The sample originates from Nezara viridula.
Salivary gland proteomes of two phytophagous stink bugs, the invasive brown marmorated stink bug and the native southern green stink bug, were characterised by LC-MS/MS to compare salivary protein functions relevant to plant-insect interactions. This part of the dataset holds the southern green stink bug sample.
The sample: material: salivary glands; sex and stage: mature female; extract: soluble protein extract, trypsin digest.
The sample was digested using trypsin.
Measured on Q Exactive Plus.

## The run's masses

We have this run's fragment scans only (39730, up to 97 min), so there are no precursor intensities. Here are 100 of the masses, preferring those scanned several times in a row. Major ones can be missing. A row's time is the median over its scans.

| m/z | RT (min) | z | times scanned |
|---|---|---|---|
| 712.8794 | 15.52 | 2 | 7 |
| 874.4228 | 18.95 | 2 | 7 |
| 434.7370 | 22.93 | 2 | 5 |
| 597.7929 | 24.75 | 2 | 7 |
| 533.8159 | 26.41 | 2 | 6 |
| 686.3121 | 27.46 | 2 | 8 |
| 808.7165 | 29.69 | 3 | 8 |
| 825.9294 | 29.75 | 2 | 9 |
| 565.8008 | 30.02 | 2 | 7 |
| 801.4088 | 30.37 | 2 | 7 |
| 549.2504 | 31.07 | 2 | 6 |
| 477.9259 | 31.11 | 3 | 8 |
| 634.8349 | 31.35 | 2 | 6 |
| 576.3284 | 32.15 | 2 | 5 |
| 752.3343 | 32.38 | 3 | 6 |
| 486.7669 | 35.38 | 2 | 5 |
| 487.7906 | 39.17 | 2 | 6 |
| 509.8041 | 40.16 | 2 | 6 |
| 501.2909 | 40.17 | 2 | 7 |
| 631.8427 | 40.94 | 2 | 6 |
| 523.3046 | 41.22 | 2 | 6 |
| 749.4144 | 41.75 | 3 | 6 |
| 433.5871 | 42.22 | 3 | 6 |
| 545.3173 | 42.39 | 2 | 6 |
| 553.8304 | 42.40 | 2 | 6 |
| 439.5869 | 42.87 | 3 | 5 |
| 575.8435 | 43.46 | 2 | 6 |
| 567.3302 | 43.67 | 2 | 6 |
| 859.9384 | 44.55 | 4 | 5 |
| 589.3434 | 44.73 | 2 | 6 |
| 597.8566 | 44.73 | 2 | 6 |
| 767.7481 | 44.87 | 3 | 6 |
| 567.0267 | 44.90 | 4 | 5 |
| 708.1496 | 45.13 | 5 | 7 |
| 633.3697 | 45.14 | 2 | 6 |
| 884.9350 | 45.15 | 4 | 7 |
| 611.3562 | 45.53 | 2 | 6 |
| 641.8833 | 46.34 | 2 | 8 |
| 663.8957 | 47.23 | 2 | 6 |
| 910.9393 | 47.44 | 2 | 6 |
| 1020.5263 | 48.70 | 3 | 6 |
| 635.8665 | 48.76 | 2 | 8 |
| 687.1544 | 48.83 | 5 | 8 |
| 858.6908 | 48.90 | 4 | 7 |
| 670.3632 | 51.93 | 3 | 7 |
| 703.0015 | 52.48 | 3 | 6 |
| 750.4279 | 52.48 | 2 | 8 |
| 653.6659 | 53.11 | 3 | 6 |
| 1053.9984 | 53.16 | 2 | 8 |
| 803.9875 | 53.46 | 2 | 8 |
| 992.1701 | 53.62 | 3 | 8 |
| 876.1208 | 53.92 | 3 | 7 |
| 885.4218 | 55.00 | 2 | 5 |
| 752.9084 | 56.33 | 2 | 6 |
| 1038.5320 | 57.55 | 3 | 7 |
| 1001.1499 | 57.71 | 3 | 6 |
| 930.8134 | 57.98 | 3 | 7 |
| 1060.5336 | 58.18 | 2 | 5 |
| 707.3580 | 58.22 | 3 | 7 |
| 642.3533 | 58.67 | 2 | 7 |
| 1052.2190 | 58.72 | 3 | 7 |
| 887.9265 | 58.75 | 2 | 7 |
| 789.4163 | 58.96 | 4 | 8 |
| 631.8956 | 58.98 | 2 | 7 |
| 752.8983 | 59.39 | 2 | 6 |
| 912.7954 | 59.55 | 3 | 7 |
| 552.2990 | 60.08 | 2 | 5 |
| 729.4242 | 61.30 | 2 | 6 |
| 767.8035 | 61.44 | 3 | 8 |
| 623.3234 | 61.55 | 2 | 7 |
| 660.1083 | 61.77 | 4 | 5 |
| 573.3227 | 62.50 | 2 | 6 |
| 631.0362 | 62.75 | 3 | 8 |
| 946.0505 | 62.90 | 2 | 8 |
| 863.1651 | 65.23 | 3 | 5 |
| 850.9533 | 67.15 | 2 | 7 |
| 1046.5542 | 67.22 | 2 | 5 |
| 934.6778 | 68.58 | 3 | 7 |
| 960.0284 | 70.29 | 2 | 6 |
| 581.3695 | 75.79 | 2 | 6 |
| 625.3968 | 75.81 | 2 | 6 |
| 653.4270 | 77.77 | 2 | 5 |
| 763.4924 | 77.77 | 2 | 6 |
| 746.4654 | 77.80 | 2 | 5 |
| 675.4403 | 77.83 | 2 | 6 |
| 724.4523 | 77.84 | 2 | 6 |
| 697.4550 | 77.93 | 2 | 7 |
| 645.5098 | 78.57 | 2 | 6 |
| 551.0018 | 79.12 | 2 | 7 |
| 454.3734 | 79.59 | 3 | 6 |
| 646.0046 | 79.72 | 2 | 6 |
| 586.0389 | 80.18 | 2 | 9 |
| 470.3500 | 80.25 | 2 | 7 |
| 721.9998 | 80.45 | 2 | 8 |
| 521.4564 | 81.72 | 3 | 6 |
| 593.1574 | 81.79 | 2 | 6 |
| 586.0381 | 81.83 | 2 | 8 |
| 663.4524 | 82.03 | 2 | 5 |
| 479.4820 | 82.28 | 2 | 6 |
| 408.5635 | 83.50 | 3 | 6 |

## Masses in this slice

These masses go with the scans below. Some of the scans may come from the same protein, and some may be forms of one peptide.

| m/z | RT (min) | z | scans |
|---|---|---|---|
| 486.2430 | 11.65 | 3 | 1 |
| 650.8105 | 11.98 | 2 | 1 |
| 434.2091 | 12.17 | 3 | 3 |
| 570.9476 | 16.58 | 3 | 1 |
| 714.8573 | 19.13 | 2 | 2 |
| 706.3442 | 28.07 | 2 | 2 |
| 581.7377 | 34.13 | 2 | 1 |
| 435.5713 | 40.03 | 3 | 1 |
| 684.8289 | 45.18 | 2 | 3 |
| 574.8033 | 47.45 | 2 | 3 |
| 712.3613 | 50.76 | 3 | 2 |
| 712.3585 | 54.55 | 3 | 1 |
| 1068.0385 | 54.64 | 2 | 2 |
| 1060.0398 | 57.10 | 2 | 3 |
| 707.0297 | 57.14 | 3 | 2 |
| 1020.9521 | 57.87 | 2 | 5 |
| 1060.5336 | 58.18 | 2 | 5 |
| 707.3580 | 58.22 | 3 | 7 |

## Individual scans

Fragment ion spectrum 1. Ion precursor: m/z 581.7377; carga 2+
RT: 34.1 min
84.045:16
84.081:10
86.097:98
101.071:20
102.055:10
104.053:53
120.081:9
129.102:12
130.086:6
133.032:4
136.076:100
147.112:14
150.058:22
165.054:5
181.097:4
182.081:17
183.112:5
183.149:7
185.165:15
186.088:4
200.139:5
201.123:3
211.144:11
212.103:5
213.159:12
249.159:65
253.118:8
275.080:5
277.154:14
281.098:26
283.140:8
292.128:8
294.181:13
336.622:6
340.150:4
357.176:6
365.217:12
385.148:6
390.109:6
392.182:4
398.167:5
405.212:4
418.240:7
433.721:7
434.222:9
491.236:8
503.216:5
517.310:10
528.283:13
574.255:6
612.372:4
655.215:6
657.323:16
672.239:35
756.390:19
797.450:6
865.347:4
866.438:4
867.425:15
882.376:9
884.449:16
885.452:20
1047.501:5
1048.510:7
Match: unassigned

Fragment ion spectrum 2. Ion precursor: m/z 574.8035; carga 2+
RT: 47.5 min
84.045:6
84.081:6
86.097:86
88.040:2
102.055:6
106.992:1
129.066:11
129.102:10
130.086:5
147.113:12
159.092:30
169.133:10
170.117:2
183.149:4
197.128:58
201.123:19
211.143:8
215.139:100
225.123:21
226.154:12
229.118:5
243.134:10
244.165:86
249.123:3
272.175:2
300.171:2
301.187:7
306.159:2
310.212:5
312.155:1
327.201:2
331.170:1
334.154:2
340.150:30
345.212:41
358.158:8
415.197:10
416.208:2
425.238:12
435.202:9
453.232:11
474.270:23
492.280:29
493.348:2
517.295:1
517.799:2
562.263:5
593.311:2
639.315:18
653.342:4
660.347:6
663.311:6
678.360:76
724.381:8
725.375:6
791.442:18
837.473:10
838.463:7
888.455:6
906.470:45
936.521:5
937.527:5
Match: EIDLWFTPK, probability 99%
Source protein: Nucleoside diphosphate kinase (NEZAVI_LOCUS5483, A0A9P0H2L0)
Fragment annotation: 147.113: y1+, 244.165: y2+, 345.212: y3+, 492.280: y4+, 678.360: y5+, 791.442: y6+, 906.470: y7+, 243.134: b2+, 358.158: b3+, 129.102: y1-H2O+, 130.086: y1-NH3+, 226.154: y2-H2O+, 327.201: y3-H2O+, 474.270: y4-H2O+, 660.347: y5-H2O+, 331.170: y5-NH3++, 888.455: y7-H2O+, 225.123: b2-H2O+, 340.150: b3-H2O+, 453.232: b4-H2O+, 639.315: b5-H2O+, 102.055: a1+, 215.139: a2+, 201.123: int. ID-CO, 229.118: int. ID, 249.123: int. FT, 272.175: int. LW-CO, 300.171: int. LW, 306.159: int. WF-CO, 334.154: int. WF, 415.197: int. DLW, 435.202: int. WFT, 562.263: int. DLWF, 84.045: immonium E-H2O, 84.081: immonium K-NH3, 86.097: immonium L/I, 88.040: immonium D, 159.092: immonium W

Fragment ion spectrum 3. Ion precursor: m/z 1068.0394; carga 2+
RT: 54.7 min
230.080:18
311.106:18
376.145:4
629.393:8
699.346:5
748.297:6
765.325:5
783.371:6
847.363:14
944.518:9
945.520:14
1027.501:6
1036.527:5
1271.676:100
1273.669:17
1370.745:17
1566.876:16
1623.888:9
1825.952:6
Match: YM[Oxidation]NSGPVVPMVWEGLNVVK, probability 90%
Source protein: Nucleoside diphosphate kinase (NEZAVI_LOCUS5483, A0A9P0H2L0)
Fragment annotation: 629.393: y6+, 944.518: y8+, 1271.676: y11+, 1370.745: y12+, 1566.876: y14+, 1623.888: y15+, 311.106: b2+, 765.325: b7+, 748.297: b7-NH3+, 847.363: b8-NH3+

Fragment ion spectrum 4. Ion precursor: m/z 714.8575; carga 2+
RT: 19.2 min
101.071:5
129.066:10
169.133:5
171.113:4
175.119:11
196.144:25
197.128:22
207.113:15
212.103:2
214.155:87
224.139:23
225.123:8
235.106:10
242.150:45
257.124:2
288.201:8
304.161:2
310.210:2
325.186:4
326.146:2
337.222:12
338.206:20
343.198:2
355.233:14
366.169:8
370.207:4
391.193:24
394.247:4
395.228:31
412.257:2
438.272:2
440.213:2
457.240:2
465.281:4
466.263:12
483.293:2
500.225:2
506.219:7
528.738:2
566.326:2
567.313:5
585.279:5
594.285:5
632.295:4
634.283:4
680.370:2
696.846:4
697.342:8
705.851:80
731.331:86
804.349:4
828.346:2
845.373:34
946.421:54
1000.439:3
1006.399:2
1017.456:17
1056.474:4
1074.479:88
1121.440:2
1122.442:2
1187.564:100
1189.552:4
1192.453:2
Match: QILGATNPQDSER, probability 99%
Source protein: Nucleoside diphosphate kinase (NEZAVI_LOCUS5483, A0A9P0H2L0)
Fragment annotation: 175.119: y1+, 304.161: y2+, 391.193: y3+, 506.219: y4+, 634.283: y5+, 731.331: y6+, 366.169: y6++, 845.373: y7+, 946.421: y8+, 1017.456: y9+, 1074.479: y10+, 1187.564: y11+, 594.285: y11++, 242.150: b2+, 355.233: b3+, 412.257: b4+, 483.293: b5+, 828.346: y7-NH3+, 1000.439: y9-NH3+, 500.225: y9-H2O++, 1056.474: y10-H2O+, 528.738: y10-H2O++, 585.279: y11-H2O++, 224.139: b2-H2O+, 225.123: b2-NH3+, 337.222: b3-H2O+, 338.206: b3-NH3+, 394.247: b4-H2O+, 395.228: b4-NH3+, 465.281: b5-H2O+, 466.263: b5-NH3+, 566.326: b6-H2O+, 567.313: b6-NH3+, 680.370: b7-H2O+, 101.071: a1+, 214.155: a2+, 705.851: p-H2O++, 129.066: int. GA, 171.113: int. LG, 212.103: int. NP, 343.198: int. LGAT

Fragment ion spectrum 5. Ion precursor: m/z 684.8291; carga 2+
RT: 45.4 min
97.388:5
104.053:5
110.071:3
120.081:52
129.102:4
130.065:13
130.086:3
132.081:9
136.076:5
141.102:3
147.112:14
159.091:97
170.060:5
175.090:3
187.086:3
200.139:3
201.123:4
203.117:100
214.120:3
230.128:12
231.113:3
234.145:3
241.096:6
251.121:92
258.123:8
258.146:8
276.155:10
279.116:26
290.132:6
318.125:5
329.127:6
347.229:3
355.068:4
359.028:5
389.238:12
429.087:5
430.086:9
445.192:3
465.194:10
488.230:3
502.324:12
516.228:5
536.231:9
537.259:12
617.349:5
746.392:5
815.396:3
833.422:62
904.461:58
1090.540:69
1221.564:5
Match: FMWASEDLLEK, probability 99%
Source protein: Nucleoside diphosphate kinase (NEZAVI_LOCUS5483, A0A9P0H2L0)
Fragment annotation: 147.112: y1+, 276.155: y2+, 389.238: y3+, 502.324: y4+, 617.349: y5+, 746.392: y6+, 833.422: y7+, 904.461: y8+, 1090.540: y9+, 279.116: b2+, 465.194: b3+, 536.231: b4+, 129.102: y1-H2O+, 130.086: y1-NH3+, 258.146: y2-H2O+, 537.259: y9-NH3++, 251.121: a2+, 230.128: int. WA-CO, 258.123: int. WA, 290.132: int. MW-CO, 318.125: int. MW, 445.192: int. SEDL, 104.053: immonium M, 120.081: immonium F, 159.091: immonium W

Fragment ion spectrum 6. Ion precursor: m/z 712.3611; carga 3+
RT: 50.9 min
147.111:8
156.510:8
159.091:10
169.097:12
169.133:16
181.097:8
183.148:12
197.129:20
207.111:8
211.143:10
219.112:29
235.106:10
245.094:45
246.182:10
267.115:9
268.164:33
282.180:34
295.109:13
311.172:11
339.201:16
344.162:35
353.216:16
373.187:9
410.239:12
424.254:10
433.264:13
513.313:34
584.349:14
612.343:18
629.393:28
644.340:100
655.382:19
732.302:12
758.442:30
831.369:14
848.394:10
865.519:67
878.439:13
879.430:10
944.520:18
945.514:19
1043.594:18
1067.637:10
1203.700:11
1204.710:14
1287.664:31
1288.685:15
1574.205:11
Match: YMNSGPVVPM[Oxidation]VWEGLNVVK, probability 90%
Source protein: Nucleoside diphosphate kinase (NEZAVI_LOCUS5483, A0A9P0H2L0)
Fragment annotation: 147.111: y1+, 246.182: y2+, 629.393: y6+, 758.442: y7+, 944.520: y8+, 1043.594: y9+, 1287.664: y11+, 644.340: y11++, 295.109: b2+, 848.394: b8+, 612.343: y11-CH4SO++, 732.302: b7-NH3+, 831.369: b8-NH3+, 267.115: a2+, 344.162: int. VPM[Oxidation], 353.216: int. GPVV, 159.091: immonium W
Probably co-isolated: YAYAPAVAAPAVAAPLAAPVAAPLAAPVAAR (4+), giving 235.106: b2+, 513.313: y5+, 584.349: y6+, 655.382: y7+, 865.519: y9+, 878.439: b9+

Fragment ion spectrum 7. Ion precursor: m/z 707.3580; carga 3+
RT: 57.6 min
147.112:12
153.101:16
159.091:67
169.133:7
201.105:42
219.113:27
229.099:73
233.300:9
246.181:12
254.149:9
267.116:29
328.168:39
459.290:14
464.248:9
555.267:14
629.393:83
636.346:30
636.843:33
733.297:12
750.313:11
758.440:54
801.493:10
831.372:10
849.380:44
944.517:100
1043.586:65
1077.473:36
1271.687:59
Compared with scan 6, this peptide measures about 15.01 Da lighter. The peaks in common include that scan's y1+, y2+, y6+, y7+, y8+ and y9+.
Match: YMN[Deamidated]SGPVVPMVWEGLNVVK, probability 85%
Source protein: Nucleoside diphosphate kinase (NEZAVI_LOCUS5483, A0A9P0H2L0)
Fragment annotation: 147.112: y1+, 246.181: y2+, 459.290: y4+, 629.393: y6+, 758.440: y7+, 944.517: y8+, 1043.586: y9+, 1271.687: y11+, 636.346: y11++, 750.313: b7+, 849.380: b8+, 1077.473: b10+, 464.248: y8-NH3++, 831.372: b8-H2O+, 267.116: a2+, 201.105: int. PM-CO, 229.099: int. PM, 254.149: int. GPV, 328.168: int. VPM, 159.091: immonium W, 636.843: y11++ iso1

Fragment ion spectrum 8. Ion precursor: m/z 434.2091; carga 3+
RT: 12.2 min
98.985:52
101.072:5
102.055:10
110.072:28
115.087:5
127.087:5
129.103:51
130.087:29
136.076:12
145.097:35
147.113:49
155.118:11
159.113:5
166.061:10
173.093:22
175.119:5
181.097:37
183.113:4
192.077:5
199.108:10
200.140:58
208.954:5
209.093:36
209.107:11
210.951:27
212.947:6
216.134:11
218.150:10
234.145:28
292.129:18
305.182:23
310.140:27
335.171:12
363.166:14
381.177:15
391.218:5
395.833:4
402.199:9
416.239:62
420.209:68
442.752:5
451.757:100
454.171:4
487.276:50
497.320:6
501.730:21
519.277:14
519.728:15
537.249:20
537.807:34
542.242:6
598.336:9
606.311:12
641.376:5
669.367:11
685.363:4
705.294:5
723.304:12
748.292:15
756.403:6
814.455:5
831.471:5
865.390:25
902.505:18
Match: NIAHGSDSVDSAK, probability 99%
Source protein: Nucleoside diphosphate kinase (NEZAVI_LOCUS5483, A0A9P0H2L0)
Fragment annotation: 147.113: y1+, 218.150: y2+, 305.182: y3+, 420.209: y4+, 519.277: y5+, 606.311: y6+, 865.390: y9+, 501.730: y10++, 537.249: y11++, 542.242: b11++, 129.103: y1-H2O+, 130.087: y1-NH3+, 402.199: y4-H2O+, 200.140: a2+, 110.072: immonium H

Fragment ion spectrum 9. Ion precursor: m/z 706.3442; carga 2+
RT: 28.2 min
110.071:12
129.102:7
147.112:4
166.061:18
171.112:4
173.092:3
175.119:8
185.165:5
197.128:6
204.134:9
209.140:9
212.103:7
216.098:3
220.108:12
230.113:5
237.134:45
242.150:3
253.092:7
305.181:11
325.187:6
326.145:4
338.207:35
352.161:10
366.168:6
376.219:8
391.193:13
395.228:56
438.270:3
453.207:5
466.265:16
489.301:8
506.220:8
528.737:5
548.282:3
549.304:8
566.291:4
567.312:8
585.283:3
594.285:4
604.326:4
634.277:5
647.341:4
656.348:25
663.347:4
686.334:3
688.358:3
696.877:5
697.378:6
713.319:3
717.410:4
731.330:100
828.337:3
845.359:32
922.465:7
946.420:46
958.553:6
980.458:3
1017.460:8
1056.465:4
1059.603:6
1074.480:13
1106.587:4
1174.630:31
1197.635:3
Compared with scan 4, the neutral mass is about 17.03 Da lighter. The peaks in common include that scan's y4+, y5+, y6+, y6++, y8+, y9+, y10+ and y11++. Moved by the same mass: scan 4's b3+ to 338.207, b4+ to 395.228, b5+ to 466.265.
Match: [Gln->pyro-Glu]-QILGATNPQDSER, probability 99%
Source protein: Nucleoside diphosphate kinase (NEZAVI_LOCUS5483, A0A9P0H2L0)
Fragment annotation: 175.119: y1+, 391.193: y3+, 506.220: y4+, 634.277: y5+, 731.330: y6+, 366.168: y6++, 946.420: y8+, 1017.460: y9+, 1074.480: y10+, 594.285: y11++, 338.207: b3+, 395.228: b4+, 466.265: b5+, 567.312: b6+, 713.319: y6-H2O+, 1056.465: y10-H2O+, 528.737: y10-H2O++, 585.283: y11-H2O++, 549.304: b6-H2O+, 663.347: b7-H2O+, 197.128: a2+, 438.270: a5+, 171.112: int. LG, 173.092: int. AT, 212.103: int. NP, 216.098: int. TN, 230.113: int. GAT, 242.150: int. LGA
Probably co-isolated: VHDTIQLDIATGK (2+), giving 147.112: y1+, 204.134: y2+, 237.134: b2+, 305.181: y3+, 352.161: b3+, 376.219: y4+, 453.207: b4+, 489.301: y5+, 566.291: b5+, 604.326: y6+, 717.410: y7+, 922.465: b8+, 958.553: y9+, 1059.603: y10+, 1106.587: b10+, 1174.630: y11+

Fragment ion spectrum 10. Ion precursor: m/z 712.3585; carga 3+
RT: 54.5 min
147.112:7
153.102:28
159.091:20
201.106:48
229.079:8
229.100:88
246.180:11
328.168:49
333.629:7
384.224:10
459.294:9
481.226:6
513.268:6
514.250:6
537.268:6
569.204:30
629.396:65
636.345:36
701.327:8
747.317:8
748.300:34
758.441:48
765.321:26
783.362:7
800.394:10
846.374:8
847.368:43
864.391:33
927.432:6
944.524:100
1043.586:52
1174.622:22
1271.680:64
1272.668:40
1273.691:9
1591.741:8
Same precursor as scan 6, but 4 min later. A modification may sit on another residue here, which would move the fragments between the two sites. Recurring here: scan 6's y1+, y2+, y6+, y7+, y8+ and y9+.
Match: YM[Oxidation]NSGPVVPMVWEGLNVVK, probability 99%
Source protein: Nucleoside diphosphate kinase (NEZAVI_LOCUS5483, A0A9P0H2L0)
Fragment annotation: 147.112: y1+, 246.180: y2+, 459.294: y4+, 629.396: y6+, 758.441: y7+, 944.524: y8+, 1043.586: y9+, 1174.622: y10+, 1271.680: y11+, 636.345: y11++, 569.204: b5+, 765.321: b7+, 864.391: b8+, 701.327: b7-CH4SO+, 747.317: b7-H2O+, 748.300: b7-NH3+, 800.394: b8-CH4SO+, 846.374: b8-H2O+, 847.368: b8-NH3+, 201.106: int. PM-CO, 229.100: int. PM, 328.168: int. VPM, 384.224: int. GLNV, 514.250: int. PMVW, 159.091: immonium W

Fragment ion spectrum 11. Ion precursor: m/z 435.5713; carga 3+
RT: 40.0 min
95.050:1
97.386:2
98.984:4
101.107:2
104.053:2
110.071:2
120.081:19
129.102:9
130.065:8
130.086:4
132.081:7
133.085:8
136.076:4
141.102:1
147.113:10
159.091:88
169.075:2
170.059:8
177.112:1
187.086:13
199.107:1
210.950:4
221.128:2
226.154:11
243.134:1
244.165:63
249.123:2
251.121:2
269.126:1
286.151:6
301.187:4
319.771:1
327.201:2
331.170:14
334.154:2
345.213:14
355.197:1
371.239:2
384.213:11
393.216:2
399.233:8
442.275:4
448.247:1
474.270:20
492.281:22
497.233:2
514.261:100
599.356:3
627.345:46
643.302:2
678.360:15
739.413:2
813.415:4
Relative to scan 2, this peptide measures about 156.10 Da heavier. Recurring here: that scan's y1+, y2+, y3+, y4+ and y5+. Moved by the same mass: that scan's b2+ to 399.233 (b3+ here), b3+ to 514.261 (b4+ here).
Match: REIDLWFTPK, probability 99%
Source protein: Nucleoside diphosphate kinase (NEZAVI_LOCUS5483, A0A9P0H2L0)
Fragment annotation: 147.113: y1+, 244.165: y2+, 345.213: y3+, 492.281: y4+, 678.360: y5+, 286.151: b2+, 399.233: b3+, 514.261: b4+, 627.345: b5+, 129.102: y1-H2O+, 130.086: y1-NH3+, 226.154: y2-H2O+, 327.201: y3-H2O+, 474.270: y4-H2O+, 331.170: y5-NH3++, 269.126: b2-NH3+, 497.233: b4-NH3+, 249.123: b4-NH3++, 371.239: a3+, 199.107: int. TP, 243.134: int. EI, 334.154: int. WF, 101.107: immonium K, 120.081: immonium F, 159.091: immonium W

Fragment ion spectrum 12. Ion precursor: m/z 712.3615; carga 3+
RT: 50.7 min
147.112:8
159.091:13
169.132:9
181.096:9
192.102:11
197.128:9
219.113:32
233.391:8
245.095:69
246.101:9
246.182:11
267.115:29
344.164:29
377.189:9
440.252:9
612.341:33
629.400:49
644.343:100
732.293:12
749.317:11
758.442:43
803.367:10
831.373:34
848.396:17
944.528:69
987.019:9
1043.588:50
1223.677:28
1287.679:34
Same precursor as scan 6 and at about the same time. Recurring here: scan 6's y1+, y2+, y6+, y7+, y8+, y9+, y11+ and y11++.
Match: YMNSGPVVPM[Oxidation]VWEGLNVVK, probability 90%
Source protein: Nucleoside diphosphate kinase (NEZAVI_LOCUS5483, A0A9P0H2L0)
Fragment annotation: 147.112: y1+, 246.182: y2+, 629.400: y6+, 758.442: y7+, 944.528: y8+, 1043.588: y9+, 1287.679: y11+, 644.343: y11++, 848.396: b8+, 1223.677: y11-CH4SO+, 612.341: y11-CH4SO++, 732.293: b7-NH3+, 831.373: b8-NH3+, 267.115: a2+, 169.132: int. PV-CO, 197.128: int. PV, 245.095: int. PM[Oxidation], 344.164: int. VPM[Oxidation], 159.091: immonium W

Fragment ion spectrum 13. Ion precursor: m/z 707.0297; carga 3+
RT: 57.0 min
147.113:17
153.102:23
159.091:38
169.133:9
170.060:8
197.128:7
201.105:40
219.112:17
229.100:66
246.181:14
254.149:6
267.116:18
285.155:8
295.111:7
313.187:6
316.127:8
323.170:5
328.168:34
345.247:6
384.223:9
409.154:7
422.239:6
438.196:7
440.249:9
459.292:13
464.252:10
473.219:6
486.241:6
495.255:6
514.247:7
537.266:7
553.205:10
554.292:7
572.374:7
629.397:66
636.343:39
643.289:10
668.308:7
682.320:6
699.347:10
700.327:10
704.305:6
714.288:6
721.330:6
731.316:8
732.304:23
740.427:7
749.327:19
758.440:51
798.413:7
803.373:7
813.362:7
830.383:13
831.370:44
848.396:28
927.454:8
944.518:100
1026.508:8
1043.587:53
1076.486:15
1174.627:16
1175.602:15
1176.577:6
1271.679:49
Compared with scan 7, this peptide measures about 0.98 Da lighter. The peaks in common include scan 7's y2+, y4+, y6+, y7+, y8+, y9+, y11+ and y11++. Shifted by that mass: that scan's b7+ to 749.327, b8+ to 848.396, b10+ to 1076.486.
Match: YMNSGPVVPMVWEGLNVVK, probability 99%
Source protein: Nucleoside diphosphate kinase (NEZAVI_LOCUS5483, A0A9P0H2L0)
Fragment annotation: 147.113: y1+, 246.181: y2+, 345.247: y3+, 459.292: y4+, 572.374: y5+, 629.397: y6+, 758.440: y7+, 944.518: y8+, 1043.587: y9+, 1174.627: y10+, 1271.679: y11+, 636.343: y11++, 295.111: b2+, 409.154: b3+, 553.205: b5+, 749.327: b7+, 848.396: b8+, 1076.486: b10+, 740.427: y7-H2O+, 464.252: y8-NH3++, 731.316: b7-H2O+, 732.304: b7-NH3+, 830.383: b8-H2O+, 831.370: b8-NH3+, 267.116: a2+, 721.330: a7+, 169.133: int. PV-CO, 197.128: int. PV, 201.105: int. PM-CO, 229.100: int. PM, 254.149: int. GPV, 285.155: int. GLN, 313.187: int. NVV, 316.127: int. WE, 328.168: int. VPM, 384.223: int. GLNV, 514.247: int. PMVW, 643.289: int. PMVWE, 159.091: immonium W

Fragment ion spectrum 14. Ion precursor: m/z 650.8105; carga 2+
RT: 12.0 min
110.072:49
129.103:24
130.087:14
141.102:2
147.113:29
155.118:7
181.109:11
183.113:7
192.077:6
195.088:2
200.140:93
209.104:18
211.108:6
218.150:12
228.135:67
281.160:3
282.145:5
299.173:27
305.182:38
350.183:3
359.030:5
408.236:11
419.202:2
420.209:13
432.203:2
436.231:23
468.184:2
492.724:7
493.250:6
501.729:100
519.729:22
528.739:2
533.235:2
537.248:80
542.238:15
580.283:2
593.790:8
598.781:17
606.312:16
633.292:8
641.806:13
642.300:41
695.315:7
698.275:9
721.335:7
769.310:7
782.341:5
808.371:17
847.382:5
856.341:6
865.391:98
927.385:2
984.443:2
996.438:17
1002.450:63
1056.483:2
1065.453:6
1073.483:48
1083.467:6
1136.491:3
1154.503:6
The same neutral mass as scan 8, in a different charge state and at about the same time. Shared peaks include that scan's y1+, y2+, y3+, y4+, y6+, y9+, y10++ and y11++.
Match: NIAHGSDSVDSAK, probability 99%
Source protein: Nucleoside diphosphate kinase (NEZAVI_LOCUS5483, A0A9P0H2L0)
Fragment annotation: 147.113: y1+, 218.150: y2+, 305.182: y3+, 420.209: y4+, 606.312: y6+, 721.335: y7+, 808.371: y8+, 865.391: y9+, 1002.450: y10+, 501.729: y10++, 1073.483: y11+, 537.248: y11++, 593.790: y12++, 228.135: b2+, 299.173: b3+, 436.231: b4+, 493.250: b5+, 580.283: b6+, 695.315: b7+, 782.341: b8+, 996.438: b10+, 1083.467: b11+, 542.238: b11++, 1154.503: b12+, 129.103: y1-H2O+, 130.087: y1-NH3+, 847.382: y9-H2O+, 984.443: y10-H2O+, 492.724: y10-H2O++, 528.739: y11-NH3++, 211.108: b2-NH3+, 281.160: b3-H2O+, 282.145: b3-NH3+, 419.202: b4-NH3+, 432.203: b9-H2O++, 1065.453: b11-H2O+, 533.235: b11-H2O++, 1136.491: b12-H2O+, 200.140: a2+, 408.236: a4+, 641.806: p-H2O++, 642.300: p-NH3++, 181.109: int. AH-CO, 195.088: int. HG, 209.104: int. AH, 110.072: immonium H

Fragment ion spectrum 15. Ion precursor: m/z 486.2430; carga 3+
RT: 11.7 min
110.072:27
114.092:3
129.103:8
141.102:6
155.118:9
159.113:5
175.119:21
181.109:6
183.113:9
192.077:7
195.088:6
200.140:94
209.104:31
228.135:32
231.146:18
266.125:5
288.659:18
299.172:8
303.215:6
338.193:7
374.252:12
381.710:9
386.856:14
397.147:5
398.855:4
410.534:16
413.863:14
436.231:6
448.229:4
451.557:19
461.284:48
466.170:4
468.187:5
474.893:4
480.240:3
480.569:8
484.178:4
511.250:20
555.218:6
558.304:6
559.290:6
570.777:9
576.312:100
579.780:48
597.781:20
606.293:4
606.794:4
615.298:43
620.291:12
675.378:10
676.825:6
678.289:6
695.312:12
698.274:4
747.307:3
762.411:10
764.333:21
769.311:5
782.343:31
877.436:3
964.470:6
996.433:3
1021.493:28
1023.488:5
Compared with scan 14, the neutral mass is about 156.10 Da heavier. The peaks in common include scan 14's b2+, b3+, b4+, b7+, b8+ and b10+. Moved by the same mass: scan 14's y1+ to 303.215 (y2+ here), y2+ to 374.252 (y3+ here), y3+ to 461.284 (y4+ here), y4+ to 576.312 (y5+ here), y6+ to 762.411 (y7+ here).
Match: NIAHGSDSVDSAKR, probability 99%
Source protein: Nucleoside diphosphate kinase (NEZAVI_LOCUS5483, A0A9P0H2L0)
Fragment annotation: 175.119: y1+, 303.215: y2+, 374.252: y3+, 461.284: y4+, 231.146: y4++, 576.312: y5+, 288.659: y5++, 675.378: y6+, 338.193: y6++, 762.411: y7+, 381.710: y7++, 877.436: y8+, 964.470: y9+, 1021.493: y10+, 511.250: y10++, 579.780: y11++, 386.856: y11+++, 615.298: y12++, 410.534: y12+++, 448.229: y13+++, 228.135: b2+, 299.172: b3+, 436.231: b4+, 695.312: b7+, 782.343: b8+, 996.433: b10+, 558.304: y5-H2O+, 559.290: y5-NH3+, 570.777: y11-H2O++, 606.293: y12-H2O++, 678.289: b7-NH3+, 764.333: b8-H2O+, 200.140: a2+, 480.240: p-H2O+++, 480.569: p-NH3+++, 181.109: int. AH-CO, 195.088: int. HG, 209.104: int. AH, 266.125: int. AHG, 397.147: int. HGSD, 110.072: immonium H, 606.794: y12-H2O++ iso1

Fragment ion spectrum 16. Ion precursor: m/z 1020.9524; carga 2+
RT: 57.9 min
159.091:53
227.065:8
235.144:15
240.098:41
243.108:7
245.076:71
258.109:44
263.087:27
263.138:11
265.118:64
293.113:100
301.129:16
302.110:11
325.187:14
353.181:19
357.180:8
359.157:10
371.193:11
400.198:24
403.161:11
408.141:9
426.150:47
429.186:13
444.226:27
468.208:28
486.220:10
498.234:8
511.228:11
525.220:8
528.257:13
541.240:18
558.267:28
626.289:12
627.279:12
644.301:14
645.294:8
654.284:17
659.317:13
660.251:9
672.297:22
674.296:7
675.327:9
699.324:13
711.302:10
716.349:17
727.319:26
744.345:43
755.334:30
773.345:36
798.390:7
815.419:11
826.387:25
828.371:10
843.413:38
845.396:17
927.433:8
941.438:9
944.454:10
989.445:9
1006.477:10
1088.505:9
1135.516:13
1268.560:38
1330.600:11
Match: EQIDWTPAFQNWVYED, probability 99%
Source protein: Nucleoside diphosphate kinase (NEZAVI_LOCUS5483, A0A9P0H2L0)
Fragment annotation: 263.087: y2+, 426.150: y3+, 525.220: y4+, 711.302: y5+, 1268.560: y10+, 258.109: b2+, 371.193: b3+, 486.220: b4+, 672.297: b5+, 773.345: b6+, 941.438: b8+, 1088.505: b9+, 1330.600: b11+, 245.076: y2-H2O+, 408.141: y3-H2O+, 240.098: b2-H2O+, 353.181: b3-H2O+, 468.208: b4-H2O+, 654.284: b5-H2O+, 755.334: b6-H2O+, 644.301: a5+, 235.144: int. VY-CO, 243.108: int. QN, 263.138: int. VY, 265.118: int. YE-CO, 293.113: int. YE, 301.129: int. NW, 357.180: int. QID, 400.198: int. NWV, 403.161: int. DWT, 429.186: int. QNW, 444.226: int. PAFQ, 528.257: int. QNWV, 558.267: int. PAFQN, 744.345: int. PAFQNW, 159.091: immonium W

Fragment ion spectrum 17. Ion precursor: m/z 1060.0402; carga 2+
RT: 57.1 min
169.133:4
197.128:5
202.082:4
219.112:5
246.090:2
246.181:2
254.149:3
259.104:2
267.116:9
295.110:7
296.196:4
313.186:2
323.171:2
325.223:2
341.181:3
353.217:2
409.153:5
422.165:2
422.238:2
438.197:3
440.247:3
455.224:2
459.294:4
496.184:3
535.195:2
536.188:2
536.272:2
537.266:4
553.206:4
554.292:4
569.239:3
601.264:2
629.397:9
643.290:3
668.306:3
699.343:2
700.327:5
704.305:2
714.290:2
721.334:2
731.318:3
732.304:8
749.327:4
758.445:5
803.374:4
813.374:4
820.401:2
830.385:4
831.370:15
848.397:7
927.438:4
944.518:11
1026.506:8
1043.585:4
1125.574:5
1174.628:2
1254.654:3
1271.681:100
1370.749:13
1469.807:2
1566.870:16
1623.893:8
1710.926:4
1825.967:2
Same neutral mass as scan 13, in a different charge state and at about the same time. The peaks in common include scan 13's y2+, y4+, y6+, y7+, y8+, y9+, y10+ and y11+.
Match: YMNSGPVVPMVWEGLNVVK, probability 99%
Source protein: Nucleoside diphosphate kinase (NEZAVI_LOCUS5483, A0A9P0H2L0)
Fragment annotation: 246.181: y2+, 459.294: y4+, 629.397: y6+, 758.445: y7+, 944.518: y8+, 1043.585: y9+, 1174.628: y10+, 1271.681: y11+, 1370.749: y12+, 1469.807: y13+, 1566.870: y14+, 1623.893: y15+, 1710.926: y16+, 295.110: b2+, 409.153: b3+, 496.184: b4+, 553.206: b5+, 749.327: b7+, 848.397: b8+, 1254.654: y11-NH3+, 535.195: b5-H2O+, 731.318: b7-H2O+, 732.304: b7-NH3+, 830.385: b8-H2O+, 831.370: b8-NH3+, 927.438: b9-H2O+, 267.116: a2+, 721.334: a7+, 820.401: a8+, 169.133: int. PV-CO, 197.128: int. PV, 202.082: int. NS, 246.090: int. MN, 254.149: int. GPV, 259.104: int. NSG, 296.196: int. PVV, 313.186: int. NVV, 341.181: int. SGPV, 353.217: int. GPVV, 643.290: int. PMVWE

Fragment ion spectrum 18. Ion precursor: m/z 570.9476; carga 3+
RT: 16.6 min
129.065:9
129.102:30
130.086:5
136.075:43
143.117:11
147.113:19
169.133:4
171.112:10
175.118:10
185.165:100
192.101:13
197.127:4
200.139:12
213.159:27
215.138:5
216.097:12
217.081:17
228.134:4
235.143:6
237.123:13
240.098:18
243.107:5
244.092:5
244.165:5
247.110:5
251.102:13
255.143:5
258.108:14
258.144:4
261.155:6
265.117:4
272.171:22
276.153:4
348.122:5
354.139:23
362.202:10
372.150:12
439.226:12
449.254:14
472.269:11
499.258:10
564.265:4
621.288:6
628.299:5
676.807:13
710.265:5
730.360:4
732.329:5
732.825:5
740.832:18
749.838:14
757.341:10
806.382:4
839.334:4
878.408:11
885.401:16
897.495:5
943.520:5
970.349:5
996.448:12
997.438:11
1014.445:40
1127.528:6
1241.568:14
Match: VIEQNIEQEEHTNK, probability 99%
Source protein: Syntaxin 1A (NEZAVI_LOCUS12992, A0A9P0MRL5)
Fragment annotation: 147.113: y1+, 261.155: y2+, 362.202: y3+, 499.258: y4+, 628.299: y5+, 757.341: y6+, 885.401: y7+, 1014.445: y8+, 1127.528: y9+, 564.265: y9++, 1241.568: y10+, 621.288: y10++, 749.838: y12++, 806.382: y13++, 213.159: b2+, 129.102: y1-H2O+, 130.086: y1-NH3+, 676.807: y11-NH3++, 740.832: y12-H2O++, 185.165: a2+, 200.139: int. NI-CO, 216.097: int. TN, 228.134: int. NI, 240.098: int. EQ-H2O, 243.107: int. QN, 258.108: int. EQ, 354.139: int. EQN-H2O, 372.150: int. EQN

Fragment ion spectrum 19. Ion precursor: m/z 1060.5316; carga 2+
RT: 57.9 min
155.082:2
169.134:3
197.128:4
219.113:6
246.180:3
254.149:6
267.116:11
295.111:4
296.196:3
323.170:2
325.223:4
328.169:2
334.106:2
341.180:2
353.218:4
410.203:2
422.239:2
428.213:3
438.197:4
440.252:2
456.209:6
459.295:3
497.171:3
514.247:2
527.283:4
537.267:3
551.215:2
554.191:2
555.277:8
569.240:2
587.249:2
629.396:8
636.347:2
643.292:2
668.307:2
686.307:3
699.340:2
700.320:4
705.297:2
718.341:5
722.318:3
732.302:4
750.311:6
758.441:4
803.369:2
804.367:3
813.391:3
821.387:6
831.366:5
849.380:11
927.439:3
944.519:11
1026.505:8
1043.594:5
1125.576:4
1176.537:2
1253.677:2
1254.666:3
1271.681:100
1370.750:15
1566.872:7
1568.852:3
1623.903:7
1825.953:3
Same neutral mass as scan 7, at another charge and at about the same time. Recurring here: scan 7's y2+, y4+, y6+, y7+, y8+, y9+, y11+ and y11++.
Match: YMN[Deamidated]SGPVVPMVWEGLNVVK, probability 98%
Source protein: Nucleoside diphosphate kinase (NEZAVI_LOCUS5483, A0A9P0H2L0)
Fragment annotation: 246.180: y2+, 459.295: y4+, 629.396: y6+, 758.441: y7+, 944.519: y8+, 1043.594: y9+, 1271.681: y11+, 636.347: y11++, 1370.750: y12+, 1566.872: y14+, 1623.903: y15+, 1825.953: y17+, 295.111: b2+, 497.171: b4+, 554.191: b5+, 750.311: b7+, 849.380: b8+, 1176.537: b11+, 1253.677: y11-H2O+, 1254.666: y11-NH3+, 732.302: b7-H2O+, 831.366: b8-H2O+, 267.116: a2+, 722.318: a7+, 821.387: a8+, 155.082: int. GP, 169.134: int. PV-CO, 197.128: int. PV, 254.149: int. GPV, 296.196: int. PVV, 328.169: int. VPM, 334.106: int. MN[Deamidated]S, 341.180: int. SGPV, 353.218: int. GPVV, 514.247: int. PMVW, 643.292: int. PMVWE

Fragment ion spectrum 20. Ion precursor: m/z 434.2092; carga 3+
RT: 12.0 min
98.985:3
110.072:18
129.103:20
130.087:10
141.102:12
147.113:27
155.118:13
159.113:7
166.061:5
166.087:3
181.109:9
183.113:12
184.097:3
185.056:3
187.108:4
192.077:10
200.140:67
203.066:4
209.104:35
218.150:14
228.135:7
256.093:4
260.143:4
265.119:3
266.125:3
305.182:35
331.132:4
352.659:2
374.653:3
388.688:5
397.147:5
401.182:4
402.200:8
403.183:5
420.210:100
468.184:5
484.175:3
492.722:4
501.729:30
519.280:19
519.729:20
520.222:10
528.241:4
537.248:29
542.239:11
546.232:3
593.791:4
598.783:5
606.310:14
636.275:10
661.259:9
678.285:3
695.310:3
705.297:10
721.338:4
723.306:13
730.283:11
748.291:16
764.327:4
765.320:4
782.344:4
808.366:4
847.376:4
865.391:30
Same precursor as scan 8 and at about the same time. Shared peaks include that scan's y2+, y3+, y4+, y5+, y6+, y9+, y10++ and y11++.
Match: NIAHGSDSVDSAK, probability 99%
Source protein: Nucleoside diphosphate kinase (NEZAVI_LOCUS5483, A0A9P0H2L0)
Fragment annotation: 147.113: y1+, 218.150: y2+, 305.182: y3+, 420.210: y4+, 519.280: y5+, 260.143: y5++, 606.310: y6+, 721.338: y7+, 808.366: y8+, 865.391: y9+, 501.729: y10++, 537.248: y11++, 593.791: y12++, 228.135: b2+, 695.310: b7+, 782.344: b8+, 542.239: b11++, 129.103: y1-H2O+, 130.087: y1-NH3+, 402.200: y4-H2O+, 403.183: y4-NH3+, 352.659: y7-NH3++, 847.376: y9-H2O+, 492.722: y10-H2O++, 528.241: y11-H2O++, 678.285: b7-NH3+, 764.327: b8-H2O+, 765.320: b8-NH3+, 200.140: a2+, 159.113: int. SV-CO, 181.109: int. AH-CO, 185.056: int. SD-H2O, 187.108: int. SV, 203.066: int. SD, 209.104: int. AH, 266.125: int. AHG, 397.147: int. HGSD, 110.072: immonium H

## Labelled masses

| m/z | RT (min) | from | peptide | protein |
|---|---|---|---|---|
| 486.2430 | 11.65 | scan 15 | NIAHGSDSVDSAKR | Nucleoside diphosphate kinase (A0A9P0H2L0) |
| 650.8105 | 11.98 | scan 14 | NIAHGSDSVDSAK | Nucleoside diphosphate kinase (A0A9P0H2L0) |
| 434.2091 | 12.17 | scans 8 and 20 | NIAHGSDSVDSAK | Nucleoside diphosphate kinase (A0A9P0H2L0) |
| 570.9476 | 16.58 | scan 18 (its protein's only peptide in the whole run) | VIEQNIEQEEHTNK | Syntaxin 1A (A0A9P0MRL5) (rests on one peptide) |
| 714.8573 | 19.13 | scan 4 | QILGATNPQDSER | Nucleoside diphosphate kinase (A0A9P0H2L0) |
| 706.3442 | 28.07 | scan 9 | [Gln->pyro-Glu]-QILGATNPQDSER | Nucleoside diphosphate kinase (A0A9P0H2L0) |
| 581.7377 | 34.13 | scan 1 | no label | - |
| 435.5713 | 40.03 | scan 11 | REIDLWFTPK | Nucleoside diphosphate kinase (A0A9P0H2L0) |
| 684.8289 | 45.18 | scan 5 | FMWASEDLLEK | Nucleoside diphosphate kinase (A0A9P0H2L0) |
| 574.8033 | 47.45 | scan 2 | EIDLWFTPK | Nucleoside diphosphate kinase (A0A9P0H2L0) |
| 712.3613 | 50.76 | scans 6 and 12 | YMNSGPVVPM[Oxidation]VWEGLNVVK | Nucleoside diphosphate kinase (A0A9P0H2L0) |
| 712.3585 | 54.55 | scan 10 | YM[Oxidation]NSGPVVPMVWEGLNVVK | Nucleoside diphosphate kinase (A0A9P0H2L0) |
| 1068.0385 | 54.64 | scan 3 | YM[Oxidation]NSGPVVPMVWEGLNVVK | Nucleoside diphosphate kinase (A0A9P0H2L0) |
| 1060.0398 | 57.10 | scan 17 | YMNSGPVVPMVWEGLNVVK | Nucleoside diphosphate kinase (A0A9P0H2L0) |
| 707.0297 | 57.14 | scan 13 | YMNSGPVVPMVWEGLNVVK | Nucleoside diphosphate kinase (A0A9P0H2L0) |
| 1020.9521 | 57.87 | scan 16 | EQIDWTPAFQNWVYED | Nucleoside diphosphate kinase (A0A9P0H2L0) |
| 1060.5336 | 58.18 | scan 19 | YMN[Deamidated]SGPVVPMVWEGLNVVK | Nucleoside diphosphate kinase (A0A9P0H2L0) |
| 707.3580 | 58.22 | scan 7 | YMN[Deamidated]SGPVVPMVWEGLNVVK | Nucleoside diphosphate kinase (A0A9P0H2L0) |

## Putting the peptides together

- Scans 2, 3, 4, 5, 6, 7, 8, 9, 10, 11, 12, 13, 14, 15, 16, 17, 19 and 20: 8 peptides of Nucleoside diphosphate kinase (NEZAVI_LOCUS5483, A0A9P0H2L0). These scans cover residues 40-50, 67-85, 89-101 and 115-153 of its 153 residues.